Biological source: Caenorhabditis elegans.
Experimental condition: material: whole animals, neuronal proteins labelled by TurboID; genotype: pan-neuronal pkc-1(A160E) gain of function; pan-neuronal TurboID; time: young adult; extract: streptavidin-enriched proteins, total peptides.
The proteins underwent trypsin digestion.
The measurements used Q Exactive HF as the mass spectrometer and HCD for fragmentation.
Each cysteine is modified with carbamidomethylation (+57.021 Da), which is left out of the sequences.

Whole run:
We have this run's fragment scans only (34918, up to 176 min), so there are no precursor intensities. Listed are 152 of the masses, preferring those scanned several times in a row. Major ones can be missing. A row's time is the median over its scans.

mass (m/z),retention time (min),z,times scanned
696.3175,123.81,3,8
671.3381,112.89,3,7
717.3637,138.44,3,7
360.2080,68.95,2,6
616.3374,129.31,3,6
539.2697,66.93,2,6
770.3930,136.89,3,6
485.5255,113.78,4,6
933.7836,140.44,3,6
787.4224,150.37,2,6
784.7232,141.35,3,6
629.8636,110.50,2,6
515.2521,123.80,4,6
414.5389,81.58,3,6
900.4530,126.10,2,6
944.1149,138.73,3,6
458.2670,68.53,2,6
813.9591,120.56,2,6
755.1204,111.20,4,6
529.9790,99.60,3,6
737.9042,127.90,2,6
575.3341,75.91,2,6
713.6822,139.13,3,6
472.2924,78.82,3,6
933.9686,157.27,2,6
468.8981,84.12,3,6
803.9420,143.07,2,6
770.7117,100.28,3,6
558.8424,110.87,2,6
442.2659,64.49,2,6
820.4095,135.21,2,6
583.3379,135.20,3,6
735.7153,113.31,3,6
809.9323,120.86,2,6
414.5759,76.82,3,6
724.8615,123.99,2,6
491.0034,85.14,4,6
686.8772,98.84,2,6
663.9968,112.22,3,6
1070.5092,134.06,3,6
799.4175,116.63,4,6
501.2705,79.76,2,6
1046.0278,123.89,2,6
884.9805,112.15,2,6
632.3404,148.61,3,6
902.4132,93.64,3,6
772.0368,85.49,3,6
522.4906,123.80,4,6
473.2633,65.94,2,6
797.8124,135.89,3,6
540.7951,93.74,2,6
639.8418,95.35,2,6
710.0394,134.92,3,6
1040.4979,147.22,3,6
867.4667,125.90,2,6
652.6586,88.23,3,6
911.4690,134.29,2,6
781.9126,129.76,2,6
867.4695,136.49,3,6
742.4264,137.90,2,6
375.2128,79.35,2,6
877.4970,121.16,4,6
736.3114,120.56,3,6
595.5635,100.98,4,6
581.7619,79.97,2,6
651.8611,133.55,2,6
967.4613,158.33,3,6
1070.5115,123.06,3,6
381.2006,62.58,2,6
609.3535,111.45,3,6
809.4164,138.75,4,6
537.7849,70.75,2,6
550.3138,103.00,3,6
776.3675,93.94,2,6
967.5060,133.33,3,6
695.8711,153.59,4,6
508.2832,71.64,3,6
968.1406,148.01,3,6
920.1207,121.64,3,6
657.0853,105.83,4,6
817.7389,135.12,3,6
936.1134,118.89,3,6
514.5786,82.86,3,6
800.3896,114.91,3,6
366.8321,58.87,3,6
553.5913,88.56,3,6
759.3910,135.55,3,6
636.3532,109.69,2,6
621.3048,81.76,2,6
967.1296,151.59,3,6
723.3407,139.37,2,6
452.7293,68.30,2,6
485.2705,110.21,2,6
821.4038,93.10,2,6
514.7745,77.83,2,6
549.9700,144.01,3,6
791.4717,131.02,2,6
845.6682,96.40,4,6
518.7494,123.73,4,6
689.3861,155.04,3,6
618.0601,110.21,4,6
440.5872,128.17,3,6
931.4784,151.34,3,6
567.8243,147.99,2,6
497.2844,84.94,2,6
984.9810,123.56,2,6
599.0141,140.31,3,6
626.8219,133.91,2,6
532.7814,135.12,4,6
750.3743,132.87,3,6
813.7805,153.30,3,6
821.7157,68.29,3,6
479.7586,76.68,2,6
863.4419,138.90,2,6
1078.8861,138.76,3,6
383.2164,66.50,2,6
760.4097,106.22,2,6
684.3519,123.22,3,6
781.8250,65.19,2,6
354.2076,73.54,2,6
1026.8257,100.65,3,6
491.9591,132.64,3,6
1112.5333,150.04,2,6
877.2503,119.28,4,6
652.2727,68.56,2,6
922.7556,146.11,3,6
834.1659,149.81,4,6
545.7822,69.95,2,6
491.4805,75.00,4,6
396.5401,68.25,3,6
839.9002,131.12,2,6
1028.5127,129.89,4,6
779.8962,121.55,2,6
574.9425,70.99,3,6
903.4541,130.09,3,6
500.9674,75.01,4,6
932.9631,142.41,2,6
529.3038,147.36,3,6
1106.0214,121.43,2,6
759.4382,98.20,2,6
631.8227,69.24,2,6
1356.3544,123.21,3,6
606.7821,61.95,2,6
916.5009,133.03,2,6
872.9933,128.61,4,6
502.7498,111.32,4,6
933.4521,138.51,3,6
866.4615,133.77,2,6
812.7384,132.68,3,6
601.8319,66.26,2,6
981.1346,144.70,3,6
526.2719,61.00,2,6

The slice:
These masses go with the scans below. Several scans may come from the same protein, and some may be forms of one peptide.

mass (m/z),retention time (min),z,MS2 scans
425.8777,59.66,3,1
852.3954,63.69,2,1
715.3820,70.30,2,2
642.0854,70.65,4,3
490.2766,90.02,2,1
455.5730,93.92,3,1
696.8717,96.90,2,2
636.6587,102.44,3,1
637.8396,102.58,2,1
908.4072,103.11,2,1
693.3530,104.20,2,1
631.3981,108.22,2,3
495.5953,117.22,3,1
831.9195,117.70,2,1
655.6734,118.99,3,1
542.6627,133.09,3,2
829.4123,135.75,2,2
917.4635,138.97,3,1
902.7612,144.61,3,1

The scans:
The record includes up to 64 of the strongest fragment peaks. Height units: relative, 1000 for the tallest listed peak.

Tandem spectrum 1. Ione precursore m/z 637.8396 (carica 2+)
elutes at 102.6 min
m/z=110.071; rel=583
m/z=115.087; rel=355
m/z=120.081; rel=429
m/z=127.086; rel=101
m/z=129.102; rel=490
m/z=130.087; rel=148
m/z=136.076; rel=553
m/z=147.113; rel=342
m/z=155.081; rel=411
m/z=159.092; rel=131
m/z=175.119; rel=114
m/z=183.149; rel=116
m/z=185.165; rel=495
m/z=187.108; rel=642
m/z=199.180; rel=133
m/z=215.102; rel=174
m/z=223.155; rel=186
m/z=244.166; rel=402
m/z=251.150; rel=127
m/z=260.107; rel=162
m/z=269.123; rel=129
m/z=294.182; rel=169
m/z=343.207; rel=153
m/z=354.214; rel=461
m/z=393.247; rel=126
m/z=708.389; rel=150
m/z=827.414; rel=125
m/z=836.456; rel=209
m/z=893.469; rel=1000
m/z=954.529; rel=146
Assigned peaks:
F immonium 120.08
y1-H2O+ 129.10
y1-NH3+ 130.09
y1+ 147.11
b4+ 269.12
y2+ 294.18
y3+ 393.25
y6+ 708.39
y8+ 836.46
y9+ 893.47
Suggested sequence: GGGPLGGAESVVFK
Reliability: 0.99
Other candidates: none
Protein: Nuclear pore complex protein npp-16 (npp-16, Q7K6X4)

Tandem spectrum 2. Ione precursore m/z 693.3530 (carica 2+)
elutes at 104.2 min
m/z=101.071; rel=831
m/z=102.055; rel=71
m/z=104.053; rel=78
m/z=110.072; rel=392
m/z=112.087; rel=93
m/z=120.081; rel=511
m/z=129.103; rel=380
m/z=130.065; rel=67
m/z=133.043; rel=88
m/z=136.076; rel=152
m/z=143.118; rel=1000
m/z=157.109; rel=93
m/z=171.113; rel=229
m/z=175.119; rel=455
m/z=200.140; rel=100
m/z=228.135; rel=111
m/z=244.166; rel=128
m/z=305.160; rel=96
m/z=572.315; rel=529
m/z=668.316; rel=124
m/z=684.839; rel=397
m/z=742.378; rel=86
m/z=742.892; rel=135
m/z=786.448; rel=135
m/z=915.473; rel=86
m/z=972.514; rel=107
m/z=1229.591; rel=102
Assigned peaks: no assignments
Suggested sequence: unknown

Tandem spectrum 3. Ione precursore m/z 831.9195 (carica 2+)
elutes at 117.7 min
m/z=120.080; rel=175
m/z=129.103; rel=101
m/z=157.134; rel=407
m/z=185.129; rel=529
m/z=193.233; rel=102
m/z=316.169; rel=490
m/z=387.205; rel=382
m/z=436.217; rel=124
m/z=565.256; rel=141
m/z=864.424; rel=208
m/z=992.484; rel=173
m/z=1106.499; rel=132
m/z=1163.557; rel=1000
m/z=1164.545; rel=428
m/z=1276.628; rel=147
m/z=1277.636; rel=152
Assigned peaks:
a2+ 157.13
b2+ 185.13
b3+ 316.17
b4+ 387.21
y4+ 436.22
y5+ 565.26
y7+ 864.42
y8+ 992.48
y10+ 1163.56
y11+ 1276.63
y11+ isotope 1277.64
Suggested sequence: ALMALGNQWLESSSR
Reliability: 0.99
Other candidates: none
Protein: Acetyl-coenzyme A synthetase (acs-19, Q18496)

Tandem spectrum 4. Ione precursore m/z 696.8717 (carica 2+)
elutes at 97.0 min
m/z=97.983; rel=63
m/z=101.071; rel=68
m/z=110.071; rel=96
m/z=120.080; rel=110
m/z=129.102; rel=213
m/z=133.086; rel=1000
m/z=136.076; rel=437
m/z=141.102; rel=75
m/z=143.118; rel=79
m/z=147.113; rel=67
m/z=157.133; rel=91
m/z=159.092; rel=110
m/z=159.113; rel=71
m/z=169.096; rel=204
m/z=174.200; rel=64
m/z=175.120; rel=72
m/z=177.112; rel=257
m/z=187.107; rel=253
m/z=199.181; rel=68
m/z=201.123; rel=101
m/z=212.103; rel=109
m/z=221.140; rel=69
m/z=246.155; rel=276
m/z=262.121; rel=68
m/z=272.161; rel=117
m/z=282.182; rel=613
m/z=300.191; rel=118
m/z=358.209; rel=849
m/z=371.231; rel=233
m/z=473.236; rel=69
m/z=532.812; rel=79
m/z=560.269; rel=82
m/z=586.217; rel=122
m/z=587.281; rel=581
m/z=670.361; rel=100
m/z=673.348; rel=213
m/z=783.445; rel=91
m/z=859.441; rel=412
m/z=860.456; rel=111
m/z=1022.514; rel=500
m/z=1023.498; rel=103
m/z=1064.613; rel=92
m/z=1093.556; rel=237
Assigned peaks:
y1-H2O+ 129.10
Y immonium 136.08
y1+ 147.11
a2+ 159.11
b2-H2O+ 169.10
b2+ 187.11
internal SI 201.12
internal PN 212.10
internal SIA 272.16
b3-H2O+ 282.18
b3+ 300.19
y3+ 358.21
b4+ 371.23
y4+ 473.24
y5+ 560.27
y6+ 673.35
y8+ 859.44
y9+ 1022.51
y10+ 1093.56
Suggested sequence: VSIAYSVLSDPNK
Reliability: 0.99
Other candidates: none
Protein: J domain-containing protein (dnj-16, C1P627)

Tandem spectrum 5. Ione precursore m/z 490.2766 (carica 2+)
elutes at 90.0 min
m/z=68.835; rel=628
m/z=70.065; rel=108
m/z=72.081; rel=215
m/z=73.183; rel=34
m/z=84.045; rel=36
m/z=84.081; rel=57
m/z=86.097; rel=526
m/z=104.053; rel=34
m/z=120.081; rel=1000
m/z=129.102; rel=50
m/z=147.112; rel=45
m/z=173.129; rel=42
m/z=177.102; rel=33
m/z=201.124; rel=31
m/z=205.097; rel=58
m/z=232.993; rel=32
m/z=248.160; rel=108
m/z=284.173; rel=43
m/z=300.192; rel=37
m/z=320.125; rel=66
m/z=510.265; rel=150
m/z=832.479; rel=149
Assigned peaks:
V immonium 72.08
K-NH3 immonium 84.08
L/I immonium 86.10
F immonium 120.08
y1-H2O+ 129.10
y1+ 147.11
internal IS-CO 173.13
a2+ 177.10
internal IS 201.12
b2+ 205.10
y2+ 248.16
internal ISV 300.19
b3+ 320.13
y8+ 832.48
Suggested sequence: FGDISVITK
Reliability: 0.99
Other candidates: none
Protein: Nuclear pore complex protein npp-16 (npp-16, Q7K6X4)

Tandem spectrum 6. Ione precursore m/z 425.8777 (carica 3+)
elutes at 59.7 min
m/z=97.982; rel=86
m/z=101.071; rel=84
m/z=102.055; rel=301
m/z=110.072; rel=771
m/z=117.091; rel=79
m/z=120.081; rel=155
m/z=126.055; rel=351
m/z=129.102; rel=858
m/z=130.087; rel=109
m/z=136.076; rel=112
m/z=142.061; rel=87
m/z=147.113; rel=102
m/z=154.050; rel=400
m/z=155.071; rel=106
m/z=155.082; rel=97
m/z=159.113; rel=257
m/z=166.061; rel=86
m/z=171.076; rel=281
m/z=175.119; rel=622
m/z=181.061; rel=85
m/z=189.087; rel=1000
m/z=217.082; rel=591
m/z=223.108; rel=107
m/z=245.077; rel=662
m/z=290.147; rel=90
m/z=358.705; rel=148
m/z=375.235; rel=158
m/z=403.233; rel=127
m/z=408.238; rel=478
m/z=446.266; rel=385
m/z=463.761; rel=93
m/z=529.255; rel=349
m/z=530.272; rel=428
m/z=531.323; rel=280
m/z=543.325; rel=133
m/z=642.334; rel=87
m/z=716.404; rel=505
Assigned peaks:
Q immonium 101.07
E immonium 102.06
y1+ 175.12
a2+ 189.09
b2+ 217.08
internal ED 245.08
y2+ 290.15
y6++ 358.71
y3+ 403.23
y7++ 408.24
y8-H2O++ 463.76
y9++ 530.27
y4+ 531.32
y6+ 716.40
Suggested sequence: SEDEVGQKIDR
Reliability: 0.99
Other candidates: none
Protein: MICOS complex subunit Mic10 (F54A3.5, Q9N4K0)

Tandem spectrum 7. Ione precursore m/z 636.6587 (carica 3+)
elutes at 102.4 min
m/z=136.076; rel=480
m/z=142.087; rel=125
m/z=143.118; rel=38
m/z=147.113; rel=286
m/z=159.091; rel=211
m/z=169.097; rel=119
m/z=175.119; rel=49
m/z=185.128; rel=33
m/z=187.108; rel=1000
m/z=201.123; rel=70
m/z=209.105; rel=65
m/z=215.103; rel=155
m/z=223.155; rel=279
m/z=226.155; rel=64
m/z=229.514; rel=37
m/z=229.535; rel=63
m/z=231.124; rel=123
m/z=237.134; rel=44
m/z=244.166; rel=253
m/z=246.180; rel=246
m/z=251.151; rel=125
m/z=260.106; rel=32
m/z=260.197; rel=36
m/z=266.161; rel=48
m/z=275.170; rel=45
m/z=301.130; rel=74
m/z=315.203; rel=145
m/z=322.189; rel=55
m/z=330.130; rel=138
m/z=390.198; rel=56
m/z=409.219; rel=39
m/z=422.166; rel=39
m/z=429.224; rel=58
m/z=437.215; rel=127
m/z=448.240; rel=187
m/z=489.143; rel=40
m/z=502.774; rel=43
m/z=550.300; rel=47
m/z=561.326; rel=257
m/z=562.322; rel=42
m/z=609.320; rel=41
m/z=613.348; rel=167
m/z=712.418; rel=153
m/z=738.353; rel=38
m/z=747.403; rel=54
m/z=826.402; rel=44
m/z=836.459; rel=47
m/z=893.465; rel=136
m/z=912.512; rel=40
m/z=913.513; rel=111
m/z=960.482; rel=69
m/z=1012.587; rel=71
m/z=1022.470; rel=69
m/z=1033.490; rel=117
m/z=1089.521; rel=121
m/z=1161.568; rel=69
Assigned peaks:
Y immonium 136.08
y1+ 147.11
W immonium 159.09
y2+ 246.18
b2+ 266.16
b3+ 429.22
y4+ 448.24
y5+ 561.33
b5+ 613.35
b6+ 712.42
y6+ 747.40
y9+ 1033.49
b10+ 1161.57
Suggested sequence: KHYIAVYGDNWISDVK
Reliability: 0.99
Other candidates: none
Protein: J domain-containing protein (dnj-16, C1P627)

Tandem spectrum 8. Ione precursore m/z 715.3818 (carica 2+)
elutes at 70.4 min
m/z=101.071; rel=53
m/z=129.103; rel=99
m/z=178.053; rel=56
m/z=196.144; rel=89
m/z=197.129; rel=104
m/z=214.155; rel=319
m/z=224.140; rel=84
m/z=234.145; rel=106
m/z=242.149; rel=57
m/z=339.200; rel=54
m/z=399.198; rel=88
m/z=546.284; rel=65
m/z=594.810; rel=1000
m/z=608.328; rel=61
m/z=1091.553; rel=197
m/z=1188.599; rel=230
Assigned peaks:
a1+ 101.07
y1-H2O+ 129.10
a2+ 214.16
b2-H2O+ 224.14
y2+ 234.15
b2+ 242.15
b3+ 339.20
y11++ 546.28
y12++ 594.81
y6+ 608.33
y11+ 1091.55
y12+ 1188.60
Suggested sequence: QLPPGETVTSSVSK
Reliability: 0.90
Other candidates: none
Protein: J domain-containing protein (dnj-16, C1P627)

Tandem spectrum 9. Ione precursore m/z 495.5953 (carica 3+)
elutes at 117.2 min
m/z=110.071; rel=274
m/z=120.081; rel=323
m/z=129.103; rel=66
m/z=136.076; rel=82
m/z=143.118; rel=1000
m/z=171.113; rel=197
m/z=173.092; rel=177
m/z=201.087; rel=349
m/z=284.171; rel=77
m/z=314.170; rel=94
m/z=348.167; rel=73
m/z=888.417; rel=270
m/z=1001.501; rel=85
Assigned peaks:
H immonium 110.07
F immonium 120.08
y1-H2O+ 129.10
a2+ 143.12
b2+ 171.11
internal AE-CO 173.09
internal AE 201.09
y2+ 284.17
y5-H2O++ 314.17
y7+ 888.42
y8+ 1001.50
Suggested sequence: GIAEILNEDFVHK
Reliability: 0.90
Other candidates: none
Protein: Beta-lactamase-related domain-containing protein (lact-1, Q20489)

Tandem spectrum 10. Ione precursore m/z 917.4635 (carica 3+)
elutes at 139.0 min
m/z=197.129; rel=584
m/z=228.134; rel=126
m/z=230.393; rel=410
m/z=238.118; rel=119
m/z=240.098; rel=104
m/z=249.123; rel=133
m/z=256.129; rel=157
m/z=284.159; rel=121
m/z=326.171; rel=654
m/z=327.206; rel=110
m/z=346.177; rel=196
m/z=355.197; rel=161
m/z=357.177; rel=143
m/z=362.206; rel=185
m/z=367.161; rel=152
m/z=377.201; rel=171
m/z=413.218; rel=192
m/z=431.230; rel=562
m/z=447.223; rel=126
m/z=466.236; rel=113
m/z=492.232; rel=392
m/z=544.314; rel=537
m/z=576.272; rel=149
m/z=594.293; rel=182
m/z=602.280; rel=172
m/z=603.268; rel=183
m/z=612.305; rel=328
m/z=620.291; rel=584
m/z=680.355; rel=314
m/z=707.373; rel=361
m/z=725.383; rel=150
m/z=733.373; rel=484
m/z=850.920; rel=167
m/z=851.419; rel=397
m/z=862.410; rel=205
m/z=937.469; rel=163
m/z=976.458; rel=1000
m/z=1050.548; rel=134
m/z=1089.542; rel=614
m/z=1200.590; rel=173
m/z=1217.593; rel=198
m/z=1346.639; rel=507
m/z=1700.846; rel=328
Assigned peaks:
internal PV 197.13
internal LN 228.13
internal PSA-H2O 238.12
internal TF 249.12
internal PSA 256.13
internal PVE 326.17
b3-H2O+ 346.18
internal PSAV 355.20
internal VEQ 357.18
internal ITF 362.21
y3+ 377.20
b4-H2O+ 447.22
y4+ 492.23
b5-H2O+ 594.29
y5-H2O+ 602.28
y5-NH3+ 603.27
b5+ 612.31
y5+ 620.29
b6-H2O+ 707.37
b6+ 725.38
y6+ 733.37
y15++ 850.92
y7+ 862.41
y8+ 976.46
b9+ 1050.55
y9+ 1089.54
y10-NH3+ 1200.59
y10+ 1217.59
y11+ 1346.64
y15+ 1700.85
Suggested sequence: YSITFLPVEPSAVEQLNEIQDTEK
Reliability: 0.99
Other candidates: none
Protein: J domain-containing protein (dnj-16, C1P627)

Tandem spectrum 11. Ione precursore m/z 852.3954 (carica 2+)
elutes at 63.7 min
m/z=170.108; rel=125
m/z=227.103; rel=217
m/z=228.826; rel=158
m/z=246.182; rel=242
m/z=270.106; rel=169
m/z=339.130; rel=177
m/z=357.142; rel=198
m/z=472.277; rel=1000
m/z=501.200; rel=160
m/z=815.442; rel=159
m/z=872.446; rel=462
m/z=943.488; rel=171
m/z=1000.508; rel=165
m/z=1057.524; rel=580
Assigned peaks:
internal PE 227.10
y2+ 246.18
b3-H2O+ 270.11
b4-H2O+ 357.14
y4+ 472.28
b6-H2O+ 501.20
y10+ 872.45
y11+ 943.49
y12+ 1000.51
y13+ 1057.52
Suggested sequence: (+42.01)-ASSSSGGAGGAGGASGAPEVK
Reliability: 0.90
Other candidates: none
Protein: CCR4-NOT transcription complex subunit 7 (ccf-1, Q17345)

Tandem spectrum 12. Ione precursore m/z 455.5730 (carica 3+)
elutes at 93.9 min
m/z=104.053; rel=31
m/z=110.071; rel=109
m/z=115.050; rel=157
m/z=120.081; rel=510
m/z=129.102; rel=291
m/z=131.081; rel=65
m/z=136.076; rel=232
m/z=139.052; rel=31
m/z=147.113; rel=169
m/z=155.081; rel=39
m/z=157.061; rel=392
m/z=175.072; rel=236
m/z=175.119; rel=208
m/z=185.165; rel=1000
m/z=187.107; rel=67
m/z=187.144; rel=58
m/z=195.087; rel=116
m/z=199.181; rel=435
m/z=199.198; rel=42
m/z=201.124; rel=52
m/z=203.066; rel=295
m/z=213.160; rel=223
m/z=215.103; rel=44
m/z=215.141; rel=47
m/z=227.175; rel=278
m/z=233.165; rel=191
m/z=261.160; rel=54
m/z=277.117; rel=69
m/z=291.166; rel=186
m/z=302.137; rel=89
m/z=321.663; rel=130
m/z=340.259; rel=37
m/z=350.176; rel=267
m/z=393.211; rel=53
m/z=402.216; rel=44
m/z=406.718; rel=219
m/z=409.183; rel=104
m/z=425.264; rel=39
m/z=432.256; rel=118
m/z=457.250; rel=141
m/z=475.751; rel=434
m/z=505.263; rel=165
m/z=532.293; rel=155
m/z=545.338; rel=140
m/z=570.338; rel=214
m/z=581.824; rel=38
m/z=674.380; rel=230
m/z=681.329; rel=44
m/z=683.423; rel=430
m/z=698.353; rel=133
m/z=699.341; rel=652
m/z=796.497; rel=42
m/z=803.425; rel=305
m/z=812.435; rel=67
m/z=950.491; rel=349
Assigned peaks:
F immonium 120.08
a2+ 175.07
y1+ 175.12
b2+ 203.07
b3+ 302.14
y6-H2O++ 393.21
y6++ 402.22
y3+ 432.26
y7++ 475.75
y8++ 532.29
y4+ 545.34
y9++ 581.82
y5+ 674.38
y6+ 803.43
y7+ 950.49
Suggested sequence: SDVIFEEIKER
Reliability: 0.99
Other candidates: none
Protein: Non-specific lipid-transfer protein-like 1 (nlt-1, Q23655)

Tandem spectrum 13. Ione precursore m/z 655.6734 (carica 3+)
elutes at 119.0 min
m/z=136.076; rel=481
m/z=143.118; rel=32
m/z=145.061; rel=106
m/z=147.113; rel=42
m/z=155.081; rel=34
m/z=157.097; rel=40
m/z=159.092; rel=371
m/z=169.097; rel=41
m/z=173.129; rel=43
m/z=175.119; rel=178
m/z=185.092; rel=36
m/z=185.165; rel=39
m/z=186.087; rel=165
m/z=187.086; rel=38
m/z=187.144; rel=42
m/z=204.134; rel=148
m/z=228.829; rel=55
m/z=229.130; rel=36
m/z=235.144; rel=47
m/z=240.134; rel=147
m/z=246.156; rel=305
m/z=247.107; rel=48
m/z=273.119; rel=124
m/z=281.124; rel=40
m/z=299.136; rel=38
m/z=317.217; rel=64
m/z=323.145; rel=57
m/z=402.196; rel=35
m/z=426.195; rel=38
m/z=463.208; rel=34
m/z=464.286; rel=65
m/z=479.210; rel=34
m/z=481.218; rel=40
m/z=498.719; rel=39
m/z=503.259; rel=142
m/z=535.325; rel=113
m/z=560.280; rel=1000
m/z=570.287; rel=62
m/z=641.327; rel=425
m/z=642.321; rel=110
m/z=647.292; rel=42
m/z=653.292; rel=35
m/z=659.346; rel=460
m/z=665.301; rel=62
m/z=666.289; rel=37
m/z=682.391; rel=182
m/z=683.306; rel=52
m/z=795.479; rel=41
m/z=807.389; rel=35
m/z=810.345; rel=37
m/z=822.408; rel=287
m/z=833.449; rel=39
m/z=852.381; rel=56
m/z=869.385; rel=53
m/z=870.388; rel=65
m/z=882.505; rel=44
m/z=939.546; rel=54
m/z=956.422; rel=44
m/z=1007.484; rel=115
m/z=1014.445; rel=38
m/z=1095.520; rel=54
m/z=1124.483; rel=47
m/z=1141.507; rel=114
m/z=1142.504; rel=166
Assigned peaks:
y1+ 147.11
y2+ 204.13
internal APA 240.13
internal PSN-H2O 281.12
internal PSN 299.14
y3+ 317.22
b4+ 402.20
y4+ 464.29
y5+ 535.33
b6+ 570.29
b7+ 641.33
b14++ 642.32
y6+ 682.39
y7+ 795.48
b9-H2O+ 807.39
y8+ 882.51
y9+ 939.55
Suggested sequence: KSDAPAAPSNSGSLFAFLGK
Reliability: 0.99
Other candidates: none
Protein: Nuclear pore complex protein npp-16 (npp-16, Q7K6X4)
Apparently also in the isolation window: NAHSATTWSGQYVGGAEAR, 3+, precursor 654.97. Ions: y1+ 175.12, b2+ 186.09, y2+ 246.16, b3+ 323.15, b5+ 481.22, y5+ 503.26, y6+ 560.28, y7+ 659.35, b7+ 683.31, y8+ 822.41, b8+ 869.39, b9+ 956.42, y10+ 1007.48, b11+ 1141.51

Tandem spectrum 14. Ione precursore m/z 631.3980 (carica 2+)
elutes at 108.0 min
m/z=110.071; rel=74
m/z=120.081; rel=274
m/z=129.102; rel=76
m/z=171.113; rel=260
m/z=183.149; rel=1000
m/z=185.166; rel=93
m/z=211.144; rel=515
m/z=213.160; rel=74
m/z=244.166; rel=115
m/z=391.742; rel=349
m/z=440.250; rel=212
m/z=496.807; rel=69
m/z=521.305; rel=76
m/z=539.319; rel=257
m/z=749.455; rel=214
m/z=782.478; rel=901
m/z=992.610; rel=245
Assigned peaks:
y1-H2O+ 129.10
b2+ 171.11
internal PI-CO 183.15
internal IV-CO 185.17
internal PI 211.14
internal IV 213.16
y2+ 244.17
y7++ 391.74
internal IPTQ 440.25
y9++ 496.81
internal PTQIV 539.32
y7+ 782.48
y9+ 992.61
Suggested sequence: LGVPIPTQIVPK
Reliability: 0.90
Other candidates: none
Protein: J domain-containing protein (dnj-16, C1P627)

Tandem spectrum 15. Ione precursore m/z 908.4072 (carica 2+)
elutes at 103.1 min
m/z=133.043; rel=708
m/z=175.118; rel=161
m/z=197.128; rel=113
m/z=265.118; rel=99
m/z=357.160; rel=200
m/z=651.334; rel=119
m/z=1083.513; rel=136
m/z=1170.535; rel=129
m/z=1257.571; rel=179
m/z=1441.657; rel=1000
Assigned peaks:
C(cam) immonium 133.04
y1+ 175.12
b2-H2O+ 197.13
b3-H2O+ 357.16
y5+ 651.33
y9+ 1083.51
y10+ 1170.54
y11+ 1257.57
y13+ 1441.66
Suggested sequence: LTCPSSSTEMATMMIR
Reliability: 0.90
Other candidates: none
Protein: Nuclear pore complex protein npp-16 (npp-16, Q7K6X4)

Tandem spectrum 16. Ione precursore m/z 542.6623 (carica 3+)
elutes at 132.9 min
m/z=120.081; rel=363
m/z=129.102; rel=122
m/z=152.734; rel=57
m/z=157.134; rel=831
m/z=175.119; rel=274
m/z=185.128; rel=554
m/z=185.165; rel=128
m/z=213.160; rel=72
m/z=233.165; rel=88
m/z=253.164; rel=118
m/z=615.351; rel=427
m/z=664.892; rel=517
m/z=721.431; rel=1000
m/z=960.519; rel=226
Assigned peaks:
F immonium 120.08
a2+ 157.13
y1+ 175.12
b2+ 185.13
internal LV-CO 185.17
internal LV 213.16
y10++ 615.35
y11++ 664.89
y12++ 721.43
y8+ 960.52
Suggested sequence: ALLVLRPEELGFLR
Reliability: 0.90
Other candidates: none
Protein: ATP-dependent RNA helicase (B0511.6, O61815)

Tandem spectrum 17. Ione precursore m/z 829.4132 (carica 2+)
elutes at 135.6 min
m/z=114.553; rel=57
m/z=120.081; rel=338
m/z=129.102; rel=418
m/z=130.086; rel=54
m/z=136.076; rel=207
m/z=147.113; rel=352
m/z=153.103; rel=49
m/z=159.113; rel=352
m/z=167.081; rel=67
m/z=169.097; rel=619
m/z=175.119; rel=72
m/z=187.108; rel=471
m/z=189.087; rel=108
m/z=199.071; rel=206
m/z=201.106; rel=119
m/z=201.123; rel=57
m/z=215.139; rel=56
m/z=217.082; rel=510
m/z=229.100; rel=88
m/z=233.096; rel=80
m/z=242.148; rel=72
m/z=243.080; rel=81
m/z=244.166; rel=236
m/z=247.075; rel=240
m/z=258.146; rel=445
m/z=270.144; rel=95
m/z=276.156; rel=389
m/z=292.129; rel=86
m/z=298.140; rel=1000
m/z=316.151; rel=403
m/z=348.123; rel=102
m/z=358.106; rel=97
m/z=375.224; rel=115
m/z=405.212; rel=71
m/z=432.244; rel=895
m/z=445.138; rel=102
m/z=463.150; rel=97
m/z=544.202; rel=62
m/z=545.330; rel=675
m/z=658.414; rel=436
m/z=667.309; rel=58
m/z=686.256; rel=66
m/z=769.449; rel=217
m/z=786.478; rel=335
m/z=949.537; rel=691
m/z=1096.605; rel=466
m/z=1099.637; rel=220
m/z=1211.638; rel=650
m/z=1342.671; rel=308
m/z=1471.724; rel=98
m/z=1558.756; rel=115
Assigned peaks:
F immonium 120.08
y1-H2O+ 129.10
y1-NH3+ 130.09
Y immonium 136.08
y1+ 147.11
a2+ 159.11
b2-H2O+ 169.10
b2+ 187.11
internal SE-CO 189.09
internal SE-H2O 199.07
internal SE 217.08
internal QL 242.15
internal MD 247.08
y2-H2O+ 258.15
y2+ 276.16
internal YQ 292.13
b3-H2O+ 298.14
b3+ 316.15
internal SEM 348.12
y3+ 375.22
internal YQL 405.21
y4+ 432.24
internal SEMD 463.15
y5+ 545.33
y6+ 658.41
y7-NH3+ 769.45
y7+ 786.48
y8+ 949.54
y9+ 1096.61
y10+ 1211.64
y11+ 1342.67
y12+ 1471.72
y13+ 1558.76
Suggested sequence: VSEMDFYQLLGVEK
Reliability: 0.99
Other candidates: none
Protein: J domain-containing protein (dnj-16, C1P627)

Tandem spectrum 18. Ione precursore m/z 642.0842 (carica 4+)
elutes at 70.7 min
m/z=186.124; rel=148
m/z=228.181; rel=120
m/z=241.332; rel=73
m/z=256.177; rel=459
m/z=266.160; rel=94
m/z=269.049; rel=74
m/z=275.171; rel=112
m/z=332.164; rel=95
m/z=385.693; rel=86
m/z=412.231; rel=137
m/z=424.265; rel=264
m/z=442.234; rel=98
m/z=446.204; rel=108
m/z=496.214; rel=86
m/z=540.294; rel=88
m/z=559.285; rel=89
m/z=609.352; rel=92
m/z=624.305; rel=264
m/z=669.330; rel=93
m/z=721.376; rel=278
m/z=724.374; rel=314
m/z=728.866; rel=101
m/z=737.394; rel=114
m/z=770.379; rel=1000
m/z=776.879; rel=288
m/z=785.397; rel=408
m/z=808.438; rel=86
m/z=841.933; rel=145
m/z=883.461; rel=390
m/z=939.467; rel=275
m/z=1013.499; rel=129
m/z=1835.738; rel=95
Assigned peaks:
internal GK 186.12
a2+ 228.18
b2+ 256.18
internal HK 266.16
y2+ 275.17
y6++ 385.69
y3+ 412.23
b4+ 424.27
y7++ 442.23
internal PAYN 446.20
internal TEQH 496.21
y4+ 540.29
internal PAYNI 559.29
b6+ 609.35
y5+ 669.33
y12++ 721.38
b7+ 724.37
y6+ 770.38
b15-NH3++ 776.88
b15++ 785.40
b16++ 841.93
y7+ 883.46
b9+ 939.47
Suggested sequence: RVPAGQDSQGKPAYNIITEQHKQ
Reliability: 0.99
Other candidates: none
Protein: MICOS complex subunit Mic10 (F54A3.5, Q9N4K0)

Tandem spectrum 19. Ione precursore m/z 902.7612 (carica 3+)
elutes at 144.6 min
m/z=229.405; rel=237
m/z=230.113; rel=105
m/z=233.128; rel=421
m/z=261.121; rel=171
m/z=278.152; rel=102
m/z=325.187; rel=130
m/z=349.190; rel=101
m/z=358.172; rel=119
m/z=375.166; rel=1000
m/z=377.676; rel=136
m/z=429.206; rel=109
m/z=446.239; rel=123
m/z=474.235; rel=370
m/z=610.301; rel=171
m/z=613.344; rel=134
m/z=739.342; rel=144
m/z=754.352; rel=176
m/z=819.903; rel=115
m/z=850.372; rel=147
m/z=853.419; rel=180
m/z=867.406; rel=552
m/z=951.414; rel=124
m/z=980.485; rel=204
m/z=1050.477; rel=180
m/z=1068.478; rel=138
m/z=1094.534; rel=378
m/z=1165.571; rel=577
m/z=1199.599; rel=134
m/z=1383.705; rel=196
Assigned peaks:
b3+ 230.11
internal PY-CO 233.13
internal PY 261.12
y2+ 278.15
y3+ 349.19
b4+ 358.17
internal PYN 375.17
b5+ 429.21
internal VPYN 474.24
y5+ 610.30
y6+ 739.34
y14++ 819.90
y7-NH3+ 850.37
y7+ 867.41
y8+ 980.49
b10-H2O+ 1050.48
b10+ 1068.48
y9+ 1094.53
y10+ 1165.57
Suggested sequence: AGTQADMFFVPYNVANIQEFNAMK
Reliability: 0.99
Other candidates: none
Protein: J domain-containing protein (dnj-16, C1P627)

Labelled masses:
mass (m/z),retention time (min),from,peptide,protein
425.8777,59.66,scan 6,SEDEVGQKIDR,F54A3.5
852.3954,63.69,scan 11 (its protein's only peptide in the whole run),(+42.01)-ASSSSGGAGGAGGASGAPEVK,ccf-1 (rests on one peptide)
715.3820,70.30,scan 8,QLPPGETVTSSVSK,dnj-16
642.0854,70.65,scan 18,RVPAGQDSQGKPAYNIITEQHKQ,F54A3.5
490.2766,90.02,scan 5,FGDISVITK,npp-16
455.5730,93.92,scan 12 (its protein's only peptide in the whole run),SDVIFEEIKER,nlt-1 (rests on one peptide)
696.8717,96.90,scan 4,VSIAYSVLSDPNK,dnj-16
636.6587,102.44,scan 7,KHYIAVYGDNWISDVK,dnj-16
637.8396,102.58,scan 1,GGGPLGGAESVVFK,npp-16
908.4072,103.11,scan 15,LTCPSSSTEMATMMIR,npp-16
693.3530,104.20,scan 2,not assigned,-
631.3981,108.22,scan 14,LGVPIPTQIVPK,dnj-16
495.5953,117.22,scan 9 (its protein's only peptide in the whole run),GIAEILNEDFVHK,lact-1 (rests on one peptide)
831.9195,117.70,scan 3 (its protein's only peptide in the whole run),ALMALGNQWLESSSR,acs-19 (rests on one peptide)
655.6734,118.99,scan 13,KSDAPAAPSNSGSLFAFLGK,npp-16
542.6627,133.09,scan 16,ALLVLRPEELGFLR,ATP-dependent RNA helicase (O61815)
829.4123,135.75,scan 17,VSEMDFYQLLGVEK,dnj-16
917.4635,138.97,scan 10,YSITFLPVEPSAVEQLNEIQDTEK,dnj-16
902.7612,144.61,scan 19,AGTQADMFFVPYNVANIQEFNAMK,dnj-16

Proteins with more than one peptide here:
- Scans 1, 5, 13 and 15: 4 peptides of Nuclear pore complex protein npp-16 (npp-16, Q7K6X4). These scans cover residues 130-138, 167-180, 212-231 and 463-478 of its 497 residues.
- Scans 4, 7, 8, 10, 14, 17 and 19: 7 peptides of J domain-containing protein (dnj-16, C1P627). These scans cover residues 30-43, 79-91, 129-140, 160-173, 226-249 and 279-318 of its 395 residues.
- Scans 6 and 18: 2 peptides of MICOS complex subunit Mic10 (F54A3.5, Q9N4K0). These scans cover residues 13-23 and 83-105 of its 105 residues.